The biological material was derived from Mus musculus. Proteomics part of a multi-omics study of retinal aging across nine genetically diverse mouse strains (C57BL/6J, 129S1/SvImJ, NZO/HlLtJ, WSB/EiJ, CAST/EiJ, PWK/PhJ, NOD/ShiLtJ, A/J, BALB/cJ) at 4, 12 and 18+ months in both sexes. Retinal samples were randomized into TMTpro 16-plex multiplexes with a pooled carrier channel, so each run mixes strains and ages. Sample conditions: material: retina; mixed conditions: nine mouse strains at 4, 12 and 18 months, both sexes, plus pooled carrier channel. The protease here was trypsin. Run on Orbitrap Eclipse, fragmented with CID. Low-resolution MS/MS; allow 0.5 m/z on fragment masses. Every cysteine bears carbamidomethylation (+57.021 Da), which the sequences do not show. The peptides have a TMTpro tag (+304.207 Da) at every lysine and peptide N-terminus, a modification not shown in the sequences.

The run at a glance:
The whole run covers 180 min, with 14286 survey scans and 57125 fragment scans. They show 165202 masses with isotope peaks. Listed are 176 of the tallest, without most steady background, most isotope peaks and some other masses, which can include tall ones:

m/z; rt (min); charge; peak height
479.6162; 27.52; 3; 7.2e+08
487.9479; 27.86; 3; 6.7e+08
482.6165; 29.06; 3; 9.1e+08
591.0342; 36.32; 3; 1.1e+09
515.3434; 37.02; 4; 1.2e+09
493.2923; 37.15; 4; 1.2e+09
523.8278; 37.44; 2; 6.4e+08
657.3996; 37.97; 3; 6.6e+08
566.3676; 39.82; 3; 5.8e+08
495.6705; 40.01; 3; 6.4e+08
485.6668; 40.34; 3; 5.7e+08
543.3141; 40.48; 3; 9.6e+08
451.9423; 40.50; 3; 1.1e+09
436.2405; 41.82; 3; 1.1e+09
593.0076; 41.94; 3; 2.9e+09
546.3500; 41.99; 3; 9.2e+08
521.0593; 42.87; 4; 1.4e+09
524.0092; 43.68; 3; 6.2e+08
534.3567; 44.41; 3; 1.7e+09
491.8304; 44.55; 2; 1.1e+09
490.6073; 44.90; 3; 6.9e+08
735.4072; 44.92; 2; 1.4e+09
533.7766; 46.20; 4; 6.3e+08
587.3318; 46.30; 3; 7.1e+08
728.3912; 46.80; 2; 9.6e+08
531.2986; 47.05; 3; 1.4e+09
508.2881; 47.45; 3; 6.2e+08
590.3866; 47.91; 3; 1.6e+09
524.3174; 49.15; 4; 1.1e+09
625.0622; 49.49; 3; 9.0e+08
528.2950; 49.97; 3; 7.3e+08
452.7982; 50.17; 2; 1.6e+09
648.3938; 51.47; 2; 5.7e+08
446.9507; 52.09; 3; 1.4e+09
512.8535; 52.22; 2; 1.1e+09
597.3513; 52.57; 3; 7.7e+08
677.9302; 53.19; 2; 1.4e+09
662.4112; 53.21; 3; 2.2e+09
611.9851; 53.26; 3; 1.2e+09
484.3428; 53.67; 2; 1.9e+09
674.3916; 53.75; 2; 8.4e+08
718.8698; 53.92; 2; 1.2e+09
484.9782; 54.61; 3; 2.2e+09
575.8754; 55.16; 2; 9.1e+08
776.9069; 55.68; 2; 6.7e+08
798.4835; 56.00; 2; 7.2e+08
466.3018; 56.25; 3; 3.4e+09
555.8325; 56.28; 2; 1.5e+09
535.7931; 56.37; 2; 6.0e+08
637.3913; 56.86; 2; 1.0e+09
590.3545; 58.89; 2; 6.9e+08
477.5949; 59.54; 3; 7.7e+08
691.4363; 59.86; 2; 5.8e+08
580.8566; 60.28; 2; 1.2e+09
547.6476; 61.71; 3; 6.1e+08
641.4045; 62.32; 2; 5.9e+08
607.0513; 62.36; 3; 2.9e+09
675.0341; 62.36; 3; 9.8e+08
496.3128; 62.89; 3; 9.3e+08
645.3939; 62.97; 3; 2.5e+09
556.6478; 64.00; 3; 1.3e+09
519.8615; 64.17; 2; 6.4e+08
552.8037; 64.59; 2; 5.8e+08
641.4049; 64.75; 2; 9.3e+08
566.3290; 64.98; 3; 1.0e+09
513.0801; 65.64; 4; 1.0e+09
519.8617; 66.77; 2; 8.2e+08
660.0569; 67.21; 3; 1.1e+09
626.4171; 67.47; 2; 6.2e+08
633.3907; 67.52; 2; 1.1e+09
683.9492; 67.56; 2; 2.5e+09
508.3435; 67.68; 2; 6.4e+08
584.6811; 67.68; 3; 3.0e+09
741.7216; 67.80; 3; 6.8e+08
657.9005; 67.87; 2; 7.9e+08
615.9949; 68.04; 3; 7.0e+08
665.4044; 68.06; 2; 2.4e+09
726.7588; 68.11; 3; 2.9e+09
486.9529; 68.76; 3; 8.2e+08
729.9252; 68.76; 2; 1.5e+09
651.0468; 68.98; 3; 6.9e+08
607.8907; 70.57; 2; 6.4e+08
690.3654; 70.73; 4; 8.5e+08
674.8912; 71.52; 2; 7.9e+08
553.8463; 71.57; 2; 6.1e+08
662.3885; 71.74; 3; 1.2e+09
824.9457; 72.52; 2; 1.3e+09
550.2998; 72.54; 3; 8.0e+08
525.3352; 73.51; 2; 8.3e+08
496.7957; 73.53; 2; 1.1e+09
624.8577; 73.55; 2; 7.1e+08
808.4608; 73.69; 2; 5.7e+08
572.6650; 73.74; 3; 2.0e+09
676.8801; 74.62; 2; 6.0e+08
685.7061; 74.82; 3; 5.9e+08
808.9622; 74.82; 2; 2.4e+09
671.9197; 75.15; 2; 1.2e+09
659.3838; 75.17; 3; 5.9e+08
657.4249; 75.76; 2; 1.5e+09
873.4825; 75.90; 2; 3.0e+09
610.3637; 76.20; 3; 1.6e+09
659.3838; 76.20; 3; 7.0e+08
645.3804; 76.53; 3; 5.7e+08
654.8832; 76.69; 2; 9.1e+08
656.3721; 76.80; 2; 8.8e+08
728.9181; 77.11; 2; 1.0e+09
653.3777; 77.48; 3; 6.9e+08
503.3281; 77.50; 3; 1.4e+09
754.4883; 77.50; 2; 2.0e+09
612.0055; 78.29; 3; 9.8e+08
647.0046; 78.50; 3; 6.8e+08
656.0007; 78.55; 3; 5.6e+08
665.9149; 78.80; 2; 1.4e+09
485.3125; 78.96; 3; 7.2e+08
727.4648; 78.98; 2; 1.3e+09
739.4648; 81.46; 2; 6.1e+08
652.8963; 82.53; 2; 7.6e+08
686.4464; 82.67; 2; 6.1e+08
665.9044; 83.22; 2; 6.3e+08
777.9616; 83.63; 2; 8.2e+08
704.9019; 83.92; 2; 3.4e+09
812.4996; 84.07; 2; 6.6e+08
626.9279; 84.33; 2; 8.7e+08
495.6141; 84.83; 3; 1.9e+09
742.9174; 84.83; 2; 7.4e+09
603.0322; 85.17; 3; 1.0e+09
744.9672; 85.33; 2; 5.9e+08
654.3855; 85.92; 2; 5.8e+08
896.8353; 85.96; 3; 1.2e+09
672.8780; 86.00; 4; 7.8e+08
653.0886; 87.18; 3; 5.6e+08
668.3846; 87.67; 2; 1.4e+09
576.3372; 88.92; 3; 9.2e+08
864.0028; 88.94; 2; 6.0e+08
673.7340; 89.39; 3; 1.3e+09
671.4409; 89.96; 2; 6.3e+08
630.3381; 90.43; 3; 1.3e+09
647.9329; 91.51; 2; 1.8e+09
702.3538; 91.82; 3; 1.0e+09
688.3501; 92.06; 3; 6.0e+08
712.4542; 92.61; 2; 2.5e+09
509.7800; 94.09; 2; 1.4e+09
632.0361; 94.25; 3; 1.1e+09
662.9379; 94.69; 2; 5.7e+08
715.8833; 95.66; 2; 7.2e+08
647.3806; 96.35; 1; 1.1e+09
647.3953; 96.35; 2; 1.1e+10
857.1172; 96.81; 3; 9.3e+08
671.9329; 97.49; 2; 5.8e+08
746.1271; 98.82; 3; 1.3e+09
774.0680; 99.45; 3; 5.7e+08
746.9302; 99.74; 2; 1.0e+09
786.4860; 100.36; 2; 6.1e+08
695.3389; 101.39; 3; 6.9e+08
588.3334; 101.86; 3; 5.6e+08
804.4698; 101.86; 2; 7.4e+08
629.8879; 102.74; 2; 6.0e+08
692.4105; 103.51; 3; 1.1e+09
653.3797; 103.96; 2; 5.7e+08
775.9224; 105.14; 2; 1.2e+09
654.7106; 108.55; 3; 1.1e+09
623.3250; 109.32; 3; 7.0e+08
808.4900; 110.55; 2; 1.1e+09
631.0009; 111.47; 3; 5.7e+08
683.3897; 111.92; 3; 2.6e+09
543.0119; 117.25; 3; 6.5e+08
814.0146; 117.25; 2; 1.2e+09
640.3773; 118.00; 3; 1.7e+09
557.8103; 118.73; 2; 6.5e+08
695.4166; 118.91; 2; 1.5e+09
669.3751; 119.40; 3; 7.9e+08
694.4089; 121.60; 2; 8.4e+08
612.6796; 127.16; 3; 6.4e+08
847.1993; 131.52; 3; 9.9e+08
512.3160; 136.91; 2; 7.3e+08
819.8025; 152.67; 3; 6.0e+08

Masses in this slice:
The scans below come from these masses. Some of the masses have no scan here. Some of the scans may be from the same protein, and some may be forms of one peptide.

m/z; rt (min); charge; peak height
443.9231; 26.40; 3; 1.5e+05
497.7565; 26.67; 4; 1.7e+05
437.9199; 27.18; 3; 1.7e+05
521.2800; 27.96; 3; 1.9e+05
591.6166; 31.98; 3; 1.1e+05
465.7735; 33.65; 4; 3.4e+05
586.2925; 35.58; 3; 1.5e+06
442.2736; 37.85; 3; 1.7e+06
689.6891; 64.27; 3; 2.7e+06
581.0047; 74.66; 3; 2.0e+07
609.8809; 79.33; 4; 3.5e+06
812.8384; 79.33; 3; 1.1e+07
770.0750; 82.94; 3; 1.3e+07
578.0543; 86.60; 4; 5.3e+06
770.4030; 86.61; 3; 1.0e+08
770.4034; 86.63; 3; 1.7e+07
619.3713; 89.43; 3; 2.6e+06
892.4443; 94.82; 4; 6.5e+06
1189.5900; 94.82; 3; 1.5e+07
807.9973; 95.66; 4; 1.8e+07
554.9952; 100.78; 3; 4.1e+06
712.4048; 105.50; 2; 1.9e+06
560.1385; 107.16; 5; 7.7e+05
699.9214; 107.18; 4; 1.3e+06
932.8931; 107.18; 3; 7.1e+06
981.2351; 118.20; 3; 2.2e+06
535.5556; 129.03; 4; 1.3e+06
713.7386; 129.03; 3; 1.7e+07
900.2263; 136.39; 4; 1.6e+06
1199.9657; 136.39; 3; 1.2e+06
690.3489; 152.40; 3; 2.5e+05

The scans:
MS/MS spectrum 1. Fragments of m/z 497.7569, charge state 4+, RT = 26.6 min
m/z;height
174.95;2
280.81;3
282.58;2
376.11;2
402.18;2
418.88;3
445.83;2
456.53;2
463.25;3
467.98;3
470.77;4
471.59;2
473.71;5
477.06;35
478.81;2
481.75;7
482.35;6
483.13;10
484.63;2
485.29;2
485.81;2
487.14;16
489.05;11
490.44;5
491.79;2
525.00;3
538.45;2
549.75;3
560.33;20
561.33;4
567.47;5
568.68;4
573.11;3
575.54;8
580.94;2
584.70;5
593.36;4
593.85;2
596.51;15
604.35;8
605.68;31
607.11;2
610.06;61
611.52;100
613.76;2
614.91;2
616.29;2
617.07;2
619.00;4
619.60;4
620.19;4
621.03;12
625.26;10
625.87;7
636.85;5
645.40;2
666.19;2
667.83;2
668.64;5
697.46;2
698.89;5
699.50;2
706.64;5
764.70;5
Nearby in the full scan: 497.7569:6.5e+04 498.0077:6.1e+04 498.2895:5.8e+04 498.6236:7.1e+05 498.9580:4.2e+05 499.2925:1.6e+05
Fragment matches:
477.06 → b11^3
605.68 → b15^3
560.33 → y5
487.14 → y9-H2O^2
596.51 → y12^2
625.26 → y13^2
636.85 → b10^2
698.89 → y14^2
593.36 → b9^2
561.33 → y5 M+1
549.75 → b8^2
463.25 → y4
525.00 → y10^2
445.83 → y8^2
376.11 → y3
Candidate: RMFGGSGTSSRPSSNR (99%)

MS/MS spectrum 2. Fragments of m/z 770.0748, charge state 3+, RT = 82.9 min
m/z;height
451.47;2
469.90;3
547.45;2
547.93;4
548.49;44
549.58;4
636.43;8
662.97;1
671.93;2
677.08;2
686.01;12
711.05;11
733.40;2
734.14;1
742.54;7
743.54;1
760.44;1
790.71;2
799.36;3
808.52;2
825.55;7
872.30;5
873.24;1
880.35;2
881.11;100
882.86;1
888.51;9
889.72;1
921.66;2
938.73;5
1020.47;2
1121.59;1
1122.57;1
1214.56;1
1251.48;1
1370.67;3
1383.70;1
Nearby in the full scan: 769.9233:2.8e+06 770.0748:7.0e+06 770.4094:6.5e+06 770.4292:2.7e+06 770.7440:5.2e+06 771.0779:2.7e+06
Fragment matches:
881.11 → b12^2
548.49 → y2
686.01 → b9^2
711.05 → y10^2
888.51 → b4
636.43 → b8^2
825.55 → y4
938.73 → y5
547.93 → y7^2
549.58 → y2 M+1
1370.67 → b9
469.90 → y5^2
799.36 → b11^2
677.08 → b9-H2O^2
Candidate: YYEQPDNGVLNYPK (99%)

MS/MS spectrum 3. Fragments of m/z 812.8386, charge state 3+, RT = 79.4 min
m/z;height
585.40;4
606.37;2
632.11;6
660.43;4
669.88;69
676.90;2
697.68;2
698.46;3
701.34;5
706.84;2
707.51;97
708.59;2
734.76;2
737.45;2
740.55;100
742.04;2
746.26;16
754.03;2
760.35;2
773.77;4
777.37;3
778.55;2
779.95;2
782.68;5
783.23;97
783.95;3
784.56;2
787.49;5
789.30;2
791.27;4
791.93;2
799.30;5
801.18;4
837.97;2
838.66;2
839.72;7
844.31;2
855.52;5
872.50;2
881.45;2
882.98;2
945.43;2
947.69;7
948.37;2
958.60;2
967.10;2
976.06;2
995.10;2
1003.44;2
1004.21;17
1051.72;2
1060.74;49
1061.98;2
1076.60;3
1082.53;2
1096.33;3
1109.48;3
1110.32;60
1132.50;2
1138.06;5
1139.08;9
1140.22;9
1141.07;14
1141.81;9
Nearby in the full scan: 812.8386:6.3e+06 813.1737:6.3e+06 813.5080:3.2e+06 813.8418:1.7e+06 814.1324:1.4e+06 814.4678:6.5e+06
Fragment matches:
740.55 → b13^3
707.51 → b12^3
783.23 → b14^3
669.88 → b11^3 or b4^2
1110.32 → b13^2
1060.74 → b12^2
1004.21 → b11^2
746.26 → b6^2
1141.81 → a2
947.69 → b10^2
Candidate: KKPAGPSVSELIVQA (99%)

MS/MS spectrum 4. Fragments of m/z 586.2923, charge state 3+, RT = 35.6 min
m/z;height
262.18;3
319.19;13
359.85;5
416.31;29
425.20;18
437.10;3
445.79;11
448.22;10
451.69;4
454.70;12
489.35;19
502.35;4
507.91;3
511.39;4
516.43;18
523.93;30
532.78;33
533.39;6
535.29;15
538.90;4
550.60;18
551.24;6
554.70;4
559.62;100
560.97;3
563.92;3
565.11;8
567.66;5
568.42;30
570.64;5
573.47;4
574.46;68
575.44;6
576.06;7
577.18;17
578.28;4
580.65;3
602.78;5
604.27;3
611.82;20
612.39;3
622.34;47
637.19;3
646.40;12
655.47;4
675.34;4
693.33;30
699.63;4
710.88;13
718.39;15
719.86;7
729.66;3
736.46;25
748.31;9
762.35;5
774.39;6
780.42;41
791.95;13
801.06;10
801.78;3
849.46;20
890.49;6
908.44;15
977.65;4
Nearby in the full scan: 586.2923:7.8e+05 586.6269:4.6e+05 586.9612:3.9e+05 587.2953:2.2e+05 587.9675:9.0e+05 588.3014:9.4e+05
Fragment matches:
559.62 → b9-H2O^2
574.46 → y12-H2O^2 or b3-H2O
622.34 → y6
780.42 → y8
532.78 → b8^2
693.33 → y7
523.93 → b8-H2O^2
568.42 → b9^2
736.46 → b5
849.46 → b6
611.82 → b10^2
489.35 → b7^2
535.29 → y5
908.44 → y9
718.39 → b5-H2O
319.19 → y3
710.88 → b12-H2O^2
791.95 → b14^2
454.70 → y9^2
646.40 → b11-H2O^2
445.79 → y9-H2O^2
448.22 → y4
748.31 → b13^2
719.86 → b12^2
762.35 → y8-H2O
511.39 → y10^2
977.65 → b7
554.70 → y11^2
675.34 → y7-H2O
655.47 → b11^2
604.27 → y6-H2O
262.18 → y2
Candidate: TADGSLQSASSEGSR (99%)

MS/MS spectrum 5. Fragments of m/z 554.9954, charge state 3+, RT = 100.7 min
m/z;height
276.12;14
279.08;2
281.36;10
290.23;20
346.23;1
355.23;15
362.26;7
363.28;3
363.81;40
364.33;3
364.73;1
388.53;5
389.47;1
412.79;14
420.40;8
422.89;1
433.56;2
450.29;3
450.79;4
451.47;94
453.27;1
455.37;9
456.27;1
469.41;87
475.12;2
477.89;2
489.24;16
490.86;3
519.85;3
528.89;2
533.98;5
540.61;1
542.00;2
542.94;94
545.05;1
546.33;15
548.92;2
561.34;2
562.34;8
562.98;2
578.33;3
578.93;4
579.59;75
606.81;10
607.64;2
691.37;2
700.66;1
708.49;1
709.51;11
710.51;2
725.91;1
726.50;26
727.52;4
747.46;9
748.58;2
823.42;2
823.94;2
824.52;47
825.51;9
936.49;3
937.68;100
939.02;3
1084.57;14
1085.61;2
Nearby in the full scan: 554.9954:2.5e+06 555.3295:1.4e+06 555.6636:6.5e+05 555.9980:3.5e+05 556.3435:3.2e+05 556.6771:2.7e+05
Fragment matches:
937.68 → b5
542.94 → b6^2
451.47 → y1
469.41 → b5^2
579.59 → y2
824.52 → b4
363.81 → y3^2
726.50 → y3
290.23 → y2^2
546.33 → b2
1084.57 → b6
412.79 → b4^2
709.51 → b3
606.81 → b7^2 or y7-H2O^2
825.51 → b4 M+1
562.34 → y2-NH3
420.40 → y4^2
533.98 → b6-H2O^2
727.52 → y3 M+1
477.89 → y5^2
710.51 → b3 M+1
1085.61 → b6 M+1
Candidate: QIYDIFQK (99%)

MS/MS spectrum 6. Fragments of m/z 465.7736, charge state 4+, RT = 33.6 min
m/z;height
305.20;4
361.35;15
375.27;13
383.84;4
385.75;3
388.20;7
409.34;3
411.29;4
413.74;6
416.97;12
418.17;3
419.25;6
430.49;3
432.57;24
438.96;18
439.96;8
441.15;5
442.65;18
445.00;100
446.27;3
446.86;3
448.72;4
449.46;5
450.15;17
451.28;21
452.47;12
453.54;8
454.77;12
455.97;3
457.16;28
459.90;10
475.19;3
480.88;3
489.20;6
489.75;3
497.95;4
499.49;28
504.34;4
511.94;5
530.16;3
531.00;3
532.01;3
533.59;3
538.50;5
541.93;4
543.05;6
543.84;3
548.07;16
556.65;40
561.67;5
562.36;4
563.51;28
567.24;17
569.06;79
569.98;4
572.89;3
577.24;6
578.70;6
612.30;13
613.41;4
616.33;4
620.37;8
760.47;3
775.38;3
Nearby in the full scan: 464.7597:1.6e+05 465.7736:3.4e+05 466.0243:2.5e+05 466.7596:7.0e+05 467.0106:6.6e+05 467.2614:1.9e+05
Fragment matches:
556.65 → y4^2
499.49 → y3^2
432.57 → b4^2
451.28 → y1
442.65 → y2^2
375.27 → b3^2
612.30 → b2
613.41 → b2 M+1
Candidate: FCHNNKK (99%)

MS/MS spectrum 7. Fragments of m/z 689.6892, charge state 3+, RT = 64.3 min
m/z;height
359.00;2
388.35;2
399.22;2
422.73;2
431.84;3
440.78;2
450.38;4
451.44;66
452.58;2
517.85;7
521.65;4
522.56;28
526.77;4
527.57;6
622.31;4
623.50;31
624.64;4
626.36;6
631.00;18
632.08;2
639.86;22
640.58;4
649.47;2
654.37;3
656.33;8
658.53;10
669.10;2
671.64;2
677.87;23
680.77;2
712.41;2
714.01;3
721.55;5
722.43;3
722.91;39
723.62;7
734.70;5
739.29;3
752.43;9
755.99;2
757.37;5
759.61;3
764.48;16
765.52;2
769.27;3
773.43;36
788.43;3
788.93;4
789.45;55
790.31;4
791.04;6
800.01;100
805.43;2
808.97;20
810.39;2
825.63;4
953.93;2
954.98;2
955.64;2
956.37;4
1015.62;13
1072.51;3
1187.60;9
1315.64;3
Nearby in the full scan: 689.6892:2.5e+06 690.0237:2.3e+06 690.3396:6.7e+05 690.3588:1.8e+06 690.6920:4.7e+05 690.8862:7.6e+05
Fragment matches:
800.01 → b12-H2O^2
451.44 → y1
789.45 → b4
722.91 → b10^2
773.43 → b11^2
623.50 → y3
522.56 → y2
639.86 → y9^2
808.97 → b12^2
631.00 → y9-H2O^2
764.48 → b11-H2O^2
1015.62 → b6
658.53 → b9^2
1187.60 → b8
752.43 → y4
517.85 → y7-H2O^2
626.36 → b3
721.55 → y10^2
624.64 → y3 M+1
526.77 → y7^2
790.31 → b4 M+1
1315.64 → b9
714.01 → b10-H2O^2
1072.51 → b7
440.78 → y5^2
452.58 → y1 M+1
649.47 → b9-H2O^2
Candidate: SSFYPEGDQETAK (99%)

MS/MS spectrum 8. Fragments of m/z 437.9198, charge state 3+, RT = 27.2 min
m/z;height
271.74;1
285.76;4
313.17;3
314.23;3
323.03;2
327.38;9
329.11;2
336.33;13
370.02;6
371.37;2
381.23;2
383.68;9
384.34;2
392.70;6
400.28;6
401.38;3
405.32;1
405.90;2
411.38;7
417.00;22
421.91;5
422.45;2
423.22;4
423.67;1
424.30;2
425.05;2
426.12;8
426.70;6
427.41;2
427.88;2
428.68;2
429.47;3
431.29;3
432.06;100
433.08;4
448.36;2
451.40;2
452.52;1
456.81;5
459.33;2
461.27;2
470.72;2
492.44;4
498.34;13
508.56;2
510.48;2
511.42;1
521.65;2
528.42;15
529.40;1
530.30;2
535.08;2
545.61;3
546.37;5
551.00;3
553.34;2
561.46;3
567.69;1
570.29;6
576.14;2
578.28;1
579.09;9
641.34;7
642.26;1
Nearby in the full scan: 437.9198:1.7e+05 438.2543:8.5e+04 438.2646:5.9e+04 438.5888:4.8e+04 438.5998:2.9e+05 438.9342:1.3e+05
Fragment matches:
432.06 → p-H2O^3
528.42 → y5
336.33 → b3^2
383.68 → b4-H2O^2
327.38 → b3-H2O^2
641.34 → y6
400.28 → y4
570.29 → b2
329.11 → y3
642.26 → y6 M+1
529.40 → y5 M+1
Candidate: QHTLQAPGR (90%)

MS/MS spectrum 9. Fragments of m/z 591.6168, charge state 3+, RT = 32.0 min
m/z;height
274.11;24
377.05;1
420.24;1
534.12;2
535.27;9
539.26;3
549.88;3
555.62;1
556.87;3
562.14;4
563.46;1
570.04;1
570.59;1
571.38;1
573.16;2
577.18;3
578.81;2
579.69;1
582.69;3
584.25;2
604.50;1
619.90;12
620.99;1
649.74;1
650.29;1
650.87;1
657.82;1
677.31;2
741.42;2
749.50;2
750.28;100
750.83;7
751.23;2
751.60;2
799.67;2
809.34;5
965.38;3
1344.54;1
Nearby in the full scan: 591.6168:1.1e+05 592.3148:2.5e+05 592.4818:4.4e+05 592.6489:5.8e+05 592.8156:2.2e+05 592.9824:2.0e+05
Fragment matches:
750.28 → b10^2
274.11 → y2
619.90 → y10^2
535.27 → b2
562.14 → y9^2
549.88 → b6^2
741.42 → b10-H2O^2
677.31 → y11^2
Candidate: DDDRYEQASDVR (99%)

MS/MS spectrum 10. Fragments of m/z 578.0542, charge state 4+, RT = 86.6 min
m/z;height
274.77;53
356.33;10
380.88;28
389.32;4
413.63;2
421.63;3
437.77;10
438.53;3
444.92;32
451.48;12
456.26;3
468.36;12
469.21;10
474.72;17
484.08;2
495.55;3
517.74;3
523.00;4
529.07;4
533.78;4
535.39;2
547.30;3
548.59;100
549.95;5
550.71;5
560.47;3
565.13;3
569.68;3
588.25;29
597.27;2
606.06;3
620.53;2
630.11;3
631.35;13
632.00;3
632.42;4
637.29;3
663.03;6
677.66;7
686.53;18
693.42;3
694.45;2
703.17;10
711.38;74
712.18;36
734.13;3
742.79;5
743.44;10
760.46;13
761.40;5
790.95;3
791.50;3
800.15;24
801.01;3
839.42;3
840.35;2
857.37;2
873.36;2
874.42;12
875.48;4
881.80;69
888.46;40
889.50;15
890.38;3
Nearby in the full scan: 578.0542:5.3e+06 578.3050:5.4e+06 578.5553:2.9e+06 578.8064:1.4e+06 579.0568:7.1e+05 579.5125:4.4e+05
Fragment matches:
548.59 → y2
711.38 → y3 or y10^2
881.80 → b12^2
274.77 → y2^2
888.46 → b4
444.92 → b4^2
380.88 → b3^2
800.15 → b11^2
686.53 → b9^2
889.50 → b4 M+1
631.35 → b2
760.46 → b3
451.48 → y1
468.36 → b1
356.33 → y3^2
663.03 → y9^2
761.40 → b3 M+1
Candidate: YYEQPDN(deam)GVLNYPK (90%)

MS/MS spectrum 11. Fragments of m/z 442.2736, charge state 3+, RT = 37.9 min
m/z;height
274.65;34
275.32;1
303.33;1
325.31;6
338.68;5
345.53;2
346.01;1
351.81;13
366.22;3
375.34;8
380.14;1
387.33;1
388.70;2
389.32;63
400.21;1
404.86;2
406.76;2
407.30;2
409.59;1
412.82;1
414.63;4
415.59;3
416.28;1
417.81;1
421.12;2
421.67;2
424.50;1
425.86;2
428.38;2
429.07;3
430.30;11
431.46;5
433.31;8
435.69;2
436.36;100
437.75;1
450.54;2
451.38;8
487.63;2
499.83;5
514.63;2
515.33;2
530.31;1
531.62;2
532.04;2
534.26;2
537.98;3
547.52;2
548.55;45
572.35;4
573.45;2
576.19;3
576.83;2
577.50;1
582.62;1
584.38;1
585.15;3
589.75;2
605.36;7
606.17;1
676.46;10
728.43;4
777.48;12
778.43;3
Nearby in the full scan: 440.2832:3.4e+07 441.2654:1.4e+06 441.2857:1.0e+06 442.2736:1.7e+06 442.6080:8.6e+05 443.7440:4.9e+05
Fragment matches:
436.36 → p-H2O^3
389.32 → b5^2
548.55 → y2
274.65 → y2^2
777.48 → b5
676.46 → y3
451.38 → y1
433.31 → y1-H2O
325.31 → b4^2
778.43 → b5 M+1
Candidate: GISSQPK (50%)

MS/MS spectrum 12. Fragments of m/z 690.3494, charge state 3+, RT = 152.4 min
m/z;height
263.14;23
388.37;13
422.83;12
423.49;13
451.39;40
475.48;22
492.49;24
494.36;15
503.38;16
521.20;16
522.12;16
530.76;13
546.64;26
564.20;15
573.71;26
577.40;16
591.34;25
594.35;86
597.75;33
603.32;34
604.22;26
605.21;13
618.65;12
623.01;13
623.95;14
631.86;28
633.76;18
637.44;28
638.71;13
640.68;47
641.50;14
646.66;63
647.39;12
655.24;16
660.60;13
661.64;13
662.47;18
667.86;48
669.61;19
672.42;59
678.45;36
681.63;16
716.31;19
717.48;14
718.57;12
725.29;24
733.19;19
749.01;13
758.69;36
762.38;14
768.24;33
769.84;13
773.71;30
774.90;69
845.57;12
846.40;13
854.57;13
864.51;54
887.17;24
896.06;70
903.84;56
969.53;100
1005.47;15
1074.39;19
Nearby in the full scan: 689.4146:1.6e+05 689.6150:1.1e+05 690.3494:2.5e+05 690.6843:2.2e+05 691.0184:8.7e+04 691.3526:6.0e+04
Fragment matches:
969.53 → b14^2
594.35 → b8-H2O^2
896.06 → b13^2
774.90 → b11^2
864.51 → y7
667.86 → b9^2
758.69 → b4
603.32 → b8^2
725.29 → b10^2
887.17 → b13-H2O^2
475.48 → b2
521.20 → y4
1005.47 → b6
845.57 → b5
Candidate: GLPWSCSIEDVQNFL (90%)

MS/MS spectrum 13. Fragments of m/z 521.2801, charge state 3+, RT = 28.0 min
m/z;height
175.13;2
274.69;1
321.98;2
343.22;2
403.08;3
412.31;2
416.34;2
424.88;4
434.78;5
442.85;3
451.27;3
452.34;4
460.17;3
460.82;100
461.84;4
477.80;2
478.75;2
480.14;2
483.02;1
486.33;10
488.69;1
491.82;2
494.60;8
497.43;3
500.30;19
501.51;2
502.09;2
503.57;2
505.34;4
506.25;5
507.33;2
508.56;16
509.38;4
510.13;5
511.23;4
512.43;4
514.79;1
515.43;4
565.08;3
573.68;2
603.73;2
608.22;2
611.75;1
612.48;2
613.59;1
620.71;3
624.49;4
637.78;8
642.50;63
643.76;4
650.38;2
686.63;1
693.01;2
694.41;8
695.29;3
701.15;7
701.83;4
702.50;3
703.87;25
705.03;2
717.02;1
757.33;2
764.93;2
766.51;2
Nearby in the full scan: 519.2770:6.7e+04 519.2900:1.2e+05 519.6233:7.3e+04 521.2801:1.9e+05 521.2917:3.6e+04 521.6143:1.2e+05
Fragment matches:
460.82 → b5^2
642.50 → y5
500.30 → b6-H2O^2
637.78 → b8^2
694.41 → b9^2
416.34 → y3
Candidate: SRQEDPEQLR (99%)

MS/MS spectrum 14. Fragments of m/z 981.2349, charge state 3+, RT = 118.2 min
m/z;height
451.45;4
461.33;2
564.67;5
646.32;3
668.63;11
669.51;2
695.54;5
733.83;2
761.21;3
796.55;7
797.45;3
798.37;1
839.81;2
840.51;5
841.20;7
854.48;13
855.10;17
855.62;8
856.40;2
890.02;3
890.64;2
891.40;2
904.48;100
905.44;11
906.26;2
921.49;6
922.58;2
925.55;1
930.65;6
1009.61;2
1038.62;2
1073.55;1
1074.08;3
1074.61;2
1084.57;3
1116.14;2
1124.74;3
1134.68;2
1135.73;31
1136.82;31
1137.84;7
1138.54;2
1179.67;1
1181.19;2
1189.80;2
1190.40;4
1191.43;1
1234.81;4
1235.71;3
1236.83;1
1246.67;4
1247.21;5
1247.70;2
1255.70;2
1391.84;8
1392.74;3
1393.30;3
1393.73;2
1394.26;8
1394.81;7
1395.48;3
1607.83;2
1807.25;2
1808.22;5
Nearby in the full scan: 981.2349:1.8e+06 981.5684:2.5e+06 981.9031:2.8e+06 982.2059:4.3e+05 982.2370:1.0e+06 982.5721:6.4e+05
Fragment matches:
904.48 → b10^2
1135.73 → y7
854.48 → b9^2
668.63 → b6^2
796.55 → y4
695.54 → y3
1234.81 → y8
451.45 → y1
1235.71 → y8 M+1
797.45 → y4 M+1
1189.80 → b15^2
Candidate: EQIKLDEGWVPLETMIK (99%)

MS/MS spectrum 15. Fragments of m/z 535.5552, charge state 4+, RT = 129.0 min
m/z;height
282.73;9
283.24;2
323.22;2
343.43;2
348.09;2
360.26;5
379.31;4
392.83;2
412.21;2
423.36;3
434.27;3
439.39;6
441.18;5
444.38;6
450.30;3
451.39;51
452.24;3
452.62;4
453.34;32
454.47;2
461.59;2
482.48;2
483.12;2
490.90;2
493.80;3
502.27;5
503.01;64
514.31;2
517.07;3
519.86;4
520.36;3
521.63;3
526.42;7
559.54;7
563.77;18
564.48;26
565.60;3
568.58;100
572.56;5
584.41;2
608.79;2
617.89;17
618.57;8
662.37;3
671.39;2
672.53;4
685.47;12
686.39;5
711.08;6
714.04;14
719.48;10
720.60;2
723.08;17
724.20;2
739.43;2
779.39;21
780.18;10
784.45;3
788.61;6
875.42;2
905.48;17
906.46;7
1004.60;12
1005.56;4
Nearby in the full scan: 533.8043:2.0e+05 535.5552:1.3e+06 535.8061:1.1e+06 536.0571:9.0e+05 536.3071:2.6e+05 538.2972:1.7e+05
Compared with scan 14, this peptide measures about 802.49 Da lighter. The peaks in common include scan 14's y1. Shifted by that mass, divided by the ion's charge: that scan's b9^2 to 453.34 (b5^2 here), b10^2 to 503.01 (b6^2 here), b15^2 to 788.61 (b11^2 here).
Fragment matches:
568.58 → y7^2
503.01 → b6^2
451.39 → y1
453.34 → b5^2
564.48 → y2
779.39 → b11-H2O^2 or y4-NH3
905.48 → b5
723.08 → b10^2
617.89 → y8^2
714.04 → b10-H2O^2
1004.60 → b6
719.48 → b4
282.73 → y2^2
906.46 → b5 M+1
711.08 → y9^2
788.61 → b11^2
519.86 → y6^2
1005.56 → b6 M+1
672.53 → b9^2
452.24 → y1 M+1
662.37 → b3
565.60 → y2 M+1
720.60 → b4 M+1
Candidate: LDEGWVPLETMIK (99%)

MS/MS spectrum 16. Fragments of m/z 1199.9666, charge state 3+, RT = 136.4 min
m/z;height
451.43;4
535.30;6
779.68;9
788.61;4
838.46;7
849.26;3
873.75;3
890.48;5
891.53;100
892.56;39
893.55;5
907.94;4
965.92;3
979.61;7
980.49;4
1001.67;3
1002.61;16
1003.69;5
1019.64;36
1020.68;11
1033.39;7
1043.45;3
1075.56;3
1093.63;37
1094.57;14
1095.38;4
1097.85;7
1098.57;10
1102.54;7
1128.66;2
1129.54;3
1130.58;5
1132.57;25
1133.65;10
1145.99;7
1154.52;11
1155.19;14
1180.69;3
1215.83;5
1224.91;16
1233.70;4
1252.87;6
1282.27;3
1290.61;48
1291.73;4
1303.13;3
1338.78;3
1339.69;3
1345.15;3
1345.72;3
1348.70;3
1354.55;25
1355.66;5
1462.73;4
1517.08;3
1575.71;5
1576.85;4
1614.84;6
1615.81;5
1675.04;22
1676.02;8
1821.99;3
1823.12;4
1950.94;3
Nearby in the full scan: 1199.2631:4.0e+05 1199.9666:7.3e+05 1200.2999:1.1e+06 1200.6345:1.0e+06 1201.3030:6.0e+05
Fragment matches:
891.53 → y5
1290.61 → b21^2 or y9
1093.63 → b7
1019.64 → y6
1354.55 → b22^2
1132.57 → y7
1675.04 → b13
1224.91 → b20-H2O^2
1002.61 → y6-NH3
1094.57 → b7 M+1
1154.52 → b18^2
1020.68 → y6 M+1
1133.65 → y7 M+1
1676.02 → b13 M+1
979.61 → b6
535.30 → b2
1003.69 → y6-NH3 M+1
451.43 → y1
1462.73 → b11
1233.70 → b20^2
980.49 → b6 M+1
1823.12 → b14 M+1
1001.67 → y6-H2O
1348.70 → b10
1950.94 → b15
1821.99 → b14
1075.56 → b7-H2O
Candidate: ETPFLSNPGTNLVFEDEISALQPEVDK (99%)

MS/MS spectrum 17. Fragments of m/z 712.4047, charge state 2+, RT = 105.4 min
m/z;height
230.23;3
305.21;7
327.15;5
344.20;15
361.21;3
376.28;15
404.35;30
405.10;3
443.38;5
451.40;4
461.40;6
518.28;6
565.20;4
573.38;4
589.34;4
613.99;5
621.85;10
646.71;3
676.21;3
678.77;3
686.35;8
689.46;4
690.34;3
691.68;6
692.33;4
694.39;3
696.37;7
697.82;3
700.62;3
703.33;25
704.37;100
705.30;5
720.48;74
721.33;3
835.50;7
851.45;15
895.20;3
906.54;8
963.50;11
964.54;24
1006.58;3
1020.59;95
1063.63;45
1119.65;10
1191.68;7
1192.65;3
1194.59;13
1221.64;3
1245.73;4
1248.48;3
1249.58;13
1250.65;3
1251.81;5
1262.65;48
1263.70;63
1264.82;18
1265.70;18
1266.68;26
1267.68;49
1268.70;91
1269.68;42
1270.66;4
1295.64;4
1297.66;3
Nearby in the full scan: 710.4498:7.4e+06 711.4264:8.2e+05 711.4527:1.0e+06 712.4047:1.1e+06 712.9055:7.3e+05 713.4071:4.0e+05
Fragment matches:
704.37 → b5
1020.59 → y9
720.48 → y5
1063.63 → b8
404.35 → b1
964.54 → b7
376.28 → a1
344.20 → y2-NH3
851.45 → b6
1249.58 → b9
963.50 → y8
906.54 → y7
686.35 → b5-H2O
835.50 → y6
461.40 → b2
518.28 → b3
705.30 → b5 M+1
573.38 → y4
589.34 → b4
721.33 → y5 M+1
1250.65 → b9 M+1
361.21 → y2
Candidate: VGGADFLVWR (99%)

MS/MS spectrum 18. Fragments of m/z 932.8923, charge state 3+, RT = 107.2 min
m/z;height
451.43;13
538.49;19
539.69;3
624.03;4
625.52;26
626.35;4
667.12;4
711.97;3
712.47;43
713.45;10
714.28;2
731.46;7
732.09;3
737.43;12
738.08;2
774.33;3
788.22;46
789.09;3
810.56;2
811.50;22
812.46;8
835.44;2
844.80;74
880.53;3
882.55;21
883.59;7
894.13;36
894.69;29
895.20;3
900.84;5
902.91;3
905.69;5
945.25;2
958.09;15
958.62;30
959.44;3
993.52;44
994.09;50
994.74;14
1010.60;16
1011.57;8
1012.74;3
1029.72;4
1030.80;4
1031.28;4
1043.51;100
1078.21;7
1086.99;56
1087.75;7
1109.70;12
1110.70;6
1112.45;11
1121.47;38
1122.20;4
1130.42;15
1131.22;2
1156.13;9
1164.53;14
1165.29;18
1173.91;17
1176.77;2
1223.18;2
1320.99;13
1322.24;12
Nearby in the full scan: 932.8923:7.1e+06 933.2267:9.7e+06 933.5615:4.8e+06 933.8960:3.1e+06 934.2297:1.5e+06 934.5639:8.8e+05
Fragment matches:
1043.51 → b15^2
844.80 → b11^2
1086.99 → b16^2
994.09 → b14^2
788.22 → b10^2
712.47 → y4
1121.47 → b17-H2O^2
894.13 → b12^2
625.52 → y3
811.50 → y5
882.55 → y6
538.49 → y2
1173.91 → b18^2
1010.60 → y7
1130.42 → b17^2
958.09 → b13^2
451.43 → y1
1109.70 → y8
737.43 → b1
713.45 → y4 M+1
1011.57 → y7 M+1
812.46 → y5 M+1
883.59 → y6 M+1
731.46 → b9^2
1110.70 → y8 M+1
905.69 → b3
1030.80 → y18^2
626.35 → y3 M+1
667.12 → b8^2
539.69 → y2 M+1
Candidate: KPAGPSVSELIVQAVSSSK (99%)

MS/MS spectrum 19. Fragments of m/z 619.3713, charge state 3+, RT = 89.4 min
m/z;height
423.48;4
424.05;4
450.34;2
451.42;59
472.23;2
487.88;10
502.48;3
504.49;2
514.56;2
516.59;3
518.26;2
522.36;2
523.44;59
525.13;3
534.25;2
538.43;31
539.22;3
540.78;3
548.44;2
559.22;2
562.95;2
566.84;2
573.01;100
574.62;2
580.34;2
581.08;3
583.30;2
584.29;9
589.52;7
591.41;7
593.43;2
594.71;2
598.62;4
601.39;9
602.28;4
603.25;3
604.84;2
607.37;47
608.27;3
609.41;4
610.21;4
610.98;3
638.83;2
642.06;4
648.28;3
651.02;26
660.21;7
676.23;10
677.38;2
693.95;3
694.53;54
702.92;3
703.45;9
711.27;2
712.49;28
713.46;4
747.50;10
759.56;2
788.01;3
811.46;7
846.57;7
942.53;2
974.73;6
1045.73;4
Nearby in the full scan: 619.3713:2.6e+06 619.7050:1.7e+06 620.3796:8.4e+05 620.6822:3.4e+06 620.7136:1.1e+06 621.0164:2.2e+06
Relative to scan 18, this peptide measures about 940.56 Da lighter. The peaks in common include scan 18's y1, y2, y4 and y5. Moved by the same mass, divided by the ion's charge: scan 18's b13^2 to 487.88 (b6^2 here), b14^2 to 523.44 (b7^2 here), b15^2 to 573.01 (b8^2 here), b18^2 to 703.45 (b11^2 here).
Fragment matches:
573.01 → b8^2
451.42 → y1
523.44 → b7^2
694.53 → b11-H2O^2
607.37 → b9-H2O^2 or y3-H2O
538.43 → y2
712.49 → y4
651.02 → b10-H2O^2
747.50 → b4
487.88 → b6^2
703.45 → b11^2
846.57 → b5
811.46 → y5
974.73 → b6
1045.73 → b7
713.46 → y4 M+1
Candidate: SELIVQAVSSSK (99%)

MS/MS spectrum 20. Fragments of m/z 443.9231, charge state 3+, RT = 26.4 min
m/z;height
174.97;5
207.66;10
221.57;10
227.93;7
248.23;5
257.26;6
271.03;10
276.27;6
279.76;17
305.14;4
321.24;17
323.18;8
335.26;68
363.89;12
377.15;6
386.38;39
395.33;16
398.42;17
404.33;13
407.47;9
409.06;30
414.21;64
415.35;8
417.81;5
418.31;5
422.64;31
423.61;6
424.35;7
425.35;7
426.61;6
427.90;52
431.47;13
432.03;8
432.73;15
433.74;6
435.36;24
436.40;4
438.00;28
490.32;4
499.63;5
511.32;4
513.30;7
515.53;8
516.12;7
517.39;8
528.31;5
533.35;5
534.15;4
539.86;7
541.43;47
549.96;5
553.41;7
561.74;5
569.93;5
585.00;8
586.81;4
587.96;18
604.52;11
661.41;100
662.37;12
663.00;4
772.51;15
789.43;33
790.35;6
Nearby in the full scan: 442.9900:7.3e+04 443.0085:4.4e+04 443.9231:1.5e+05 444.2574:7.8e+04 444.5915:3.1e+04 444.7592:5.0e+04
Fragment matches:
661.41 → y6
335.26 → b3^2
414.21 → a1
541.43 → b2
789.43 → y7
438.00 → p-H2O^3
398.42 → b5-H2O^2
395.33 → y7^2
772.51 → y7-NH3
404.33 → y3
363.89 → b4^2
662.37 → y6 M+1
604.52 → y5
407.47 → b5^2
517.39 → y4
276.27 → y2
790.35 → y7 M+1
Candidate: HVQGSLQTR (99%)

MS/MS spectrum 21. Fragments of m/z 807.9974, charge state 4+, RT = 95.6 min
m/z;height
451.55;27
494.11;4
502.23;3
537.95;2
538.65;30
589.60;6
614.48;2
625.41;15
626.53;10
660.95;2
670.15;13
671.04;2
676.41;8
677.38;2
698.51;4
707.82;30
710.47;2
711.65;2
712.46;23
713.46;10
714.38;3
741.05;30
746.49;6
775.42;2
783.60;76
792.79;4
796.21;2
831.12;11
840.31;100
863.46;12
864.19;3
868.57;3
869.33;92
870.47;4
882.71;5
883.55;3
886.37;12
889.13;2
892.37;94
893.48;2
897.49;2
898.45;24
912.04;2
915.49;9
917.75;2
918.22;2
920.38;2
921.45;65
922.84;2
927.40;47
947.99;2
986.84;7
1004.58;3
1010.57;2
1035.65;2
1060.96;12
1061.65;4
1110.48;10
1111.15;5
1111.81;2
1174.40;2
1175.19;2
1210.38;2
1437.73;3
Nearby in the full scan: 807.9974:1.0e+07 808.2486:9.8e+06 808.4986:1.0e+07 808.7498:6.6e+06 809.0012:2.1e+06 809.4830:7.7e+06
Against scan 18, the neutral mass is about 432.31 Da heavier. Recurring here: that scan's y1, y2, y3, y4 and y6. Shifted by that mass, divided by the ion's charge: scan 18's b9^2 to 947.99 (b10^2 here), b10^2 to 1004.58 (b11^2 here), b11^2 to 1060.96 (b12^2 here), b12^2 to 1110.48 (b13^2 here), b13^2 to 1174.40 (b14^2 here).
Fragment matches:
869.33 → b17^3 or y14^2
783.60 → b14^3
538.65 → y2
707.82 → b12^3
451.55 → y1
712.46 → y4
625.41 → y3
1060.96 → b12^2
713.46 → y4 M+1
1110.48 → b13^2
882.71 → y6
883.55 → y6 M+1
1004.58 → b11^2
947.99 → b10^2
1174.40 → b14^2
Candidate: KKPAGPSVSELIVQAVSSSK (99%)

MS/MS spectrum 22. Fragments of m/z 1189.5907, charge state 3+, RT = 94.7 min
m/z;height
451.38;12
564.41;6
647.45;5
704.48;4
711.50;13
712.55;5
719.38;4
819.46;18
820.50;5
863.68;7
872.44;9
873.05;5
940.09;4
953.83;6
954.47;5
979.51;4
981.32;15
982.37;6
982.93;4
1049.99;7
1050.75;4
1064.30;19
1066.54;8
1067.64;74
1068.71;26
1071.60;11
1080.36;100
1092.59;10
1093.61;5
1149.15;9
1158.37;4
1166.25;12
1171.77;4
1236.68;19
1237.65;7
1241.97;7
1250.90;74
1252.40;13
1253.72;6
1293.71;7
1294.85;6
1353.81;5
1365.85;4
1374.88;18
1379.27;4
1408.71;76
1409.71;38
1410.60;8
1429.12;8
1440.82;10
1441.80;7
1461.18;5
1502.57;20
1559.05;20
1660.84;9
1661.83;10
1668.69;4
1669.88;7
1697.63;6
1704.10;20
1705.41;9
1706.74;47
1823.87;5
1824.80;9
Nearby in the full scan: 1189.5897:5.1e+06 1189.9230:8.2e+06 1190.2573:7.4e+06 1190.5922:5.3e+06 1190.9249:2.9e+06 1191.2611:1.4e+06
Fragment matches:
1080.36 → y16^2
1408.71 → b11
1067.64 → y6
1250.90 → b21^2 or y20^2
1409.71 → b11 M+1
1068.71 → y6 M+1
1559.05 → b26^2
1502.57 → b25^2
1236.68 → b9
1064.30 → b17^2
1374.88 → y22^2
819.46 → b5
981.32 → y14^2
711.50 → y3
451.38 → y1
1166.25 → y18^2
1661.83 → y12 M+1
1440.82 → y10
1660.84 → y12
872.44 → b14^2
1149.15 → b19-H2O^2
1429.12 → b24^2
1066.54 → b7
1441.80 → y10 M+1
1237.65 → b9 M+1
1293.71 → b10
564.41 → y2
647.45 → b3
1353.81 → y9
712.55 → y3 M+1
820.50 → b5 M+1
1461.18 → y24^2
1823.87 → y13
1365.85 → y22-H2O^2
1379.27 → b23^2
704.48 → b4
979.51 → b6
Candidate: TQLGDCSGIGDPTHYGYSTGQPCVFIK (99%)

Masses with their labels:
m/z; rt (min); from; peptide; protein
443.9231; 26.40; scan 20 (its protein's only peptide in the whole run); HVQGSLQTR; Ints6 (rests on one peptide)
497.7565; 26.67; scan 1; RMFGGSGTSSRPSSNR; Vim
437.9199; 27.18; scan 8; QHTLQAPGR; Hspa14
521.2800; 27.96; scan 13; SRQEDPEQLR; Taf4
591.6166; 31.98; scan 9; DDDRYEQASDVR; Taf4
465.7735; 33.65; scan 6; FCHNNKK; Eif5
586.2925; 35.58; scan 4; TADGSLQSASSEGSR; Fmr1
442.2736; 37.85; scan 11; GISSQPK (uncertain); -
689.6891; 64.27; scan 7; SSFYPEGDQETAK; Bclaf1
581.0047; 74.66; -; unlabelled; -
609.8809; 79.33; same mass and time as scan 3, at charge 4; KKPAGPSVSELIVQA; H1-1
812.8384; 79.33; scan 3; KKPAGPSVSELIVQA; H1-1
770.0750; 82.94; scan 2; YYEQPDNGVLNYPK; Atp1b2
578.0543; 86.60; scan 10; YYEQPDN(deam)GVLNYPK; Atp1b2
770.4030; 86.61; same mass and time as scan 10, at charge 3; YYEQPDN(deam)GVLNYPK; Atp1b2
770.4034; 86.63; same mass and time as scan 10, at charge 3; YYEQPDN(deam)GVLNYPK; Atp1b2
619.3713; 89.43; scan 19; SELIVQAVSSSK; H1-1
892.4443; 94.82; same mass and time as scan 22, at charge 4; TQLGDCSGIGDPTHYGYSTGQPCVFIK; Atp1b2
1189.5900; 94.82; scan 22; TQLGDCSGIGDPTHYGYSTGQPCVFIK; Atp1b2
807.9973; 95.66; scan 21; KKPAGPSVSELIVQAVSSSK; H1-1
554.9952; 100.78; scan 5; QIYDIFQK; Eif4a1
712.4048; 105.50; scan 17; VGGADFLVWR; Lemd3
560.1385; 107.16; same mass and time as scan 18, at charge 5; KPAGPSVSELIVQAVSSSK; H1-1
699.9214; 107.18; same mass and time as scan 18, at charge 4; KPAGPSVSELIVQAVSSSK; H1-1
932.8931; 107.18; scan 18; KPAGPSVSELIVQAVSSSK; H1-1
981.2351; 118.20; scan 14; EQIKLDEGWVPLETMIK; Ssb
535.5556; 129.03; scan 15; LDEGWVPLETMIK; Ssb
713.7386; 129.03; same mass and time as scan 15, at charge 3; LDEGWVPLETMIK; Ssb
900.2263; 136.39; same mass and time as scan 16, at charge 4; ETPFLSNPGTNLVFEDEISALQPEVDK; Nt5e
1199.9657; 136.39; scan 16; ETPFLSNPGTNLVFEDEISALQPEVDK; Nt5e
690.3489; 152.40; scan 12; GLPWSCSIEDVQNFL; Hnrnpf

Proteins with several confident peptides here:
- Scans 2, 10 and 22: 2 peptides of Sodium/potassium-transporting ATPase subunit beta-2 (Atp1b2, P14231). These scans cover residues 134-147 and 155-181 of its 290 residues.
- Scans 3, 18, 19 and 21: 4 peptides of Histone H1.1 (H1-1, P43275). These scans cover residues 35-54 of its 213 residues.
- Scans 9 and 13: 2 peptides of TATA-box binding protein associated factor 4 (Taf4, E9QAP7). These scans cover residues 887-898 and 931-940 of its 1042 residues.
- Scans 14 and 15: 2 peptides of Lupus La protein homolog (Ssb, P32067). These scans cover residues 38-54 of its 415 residues.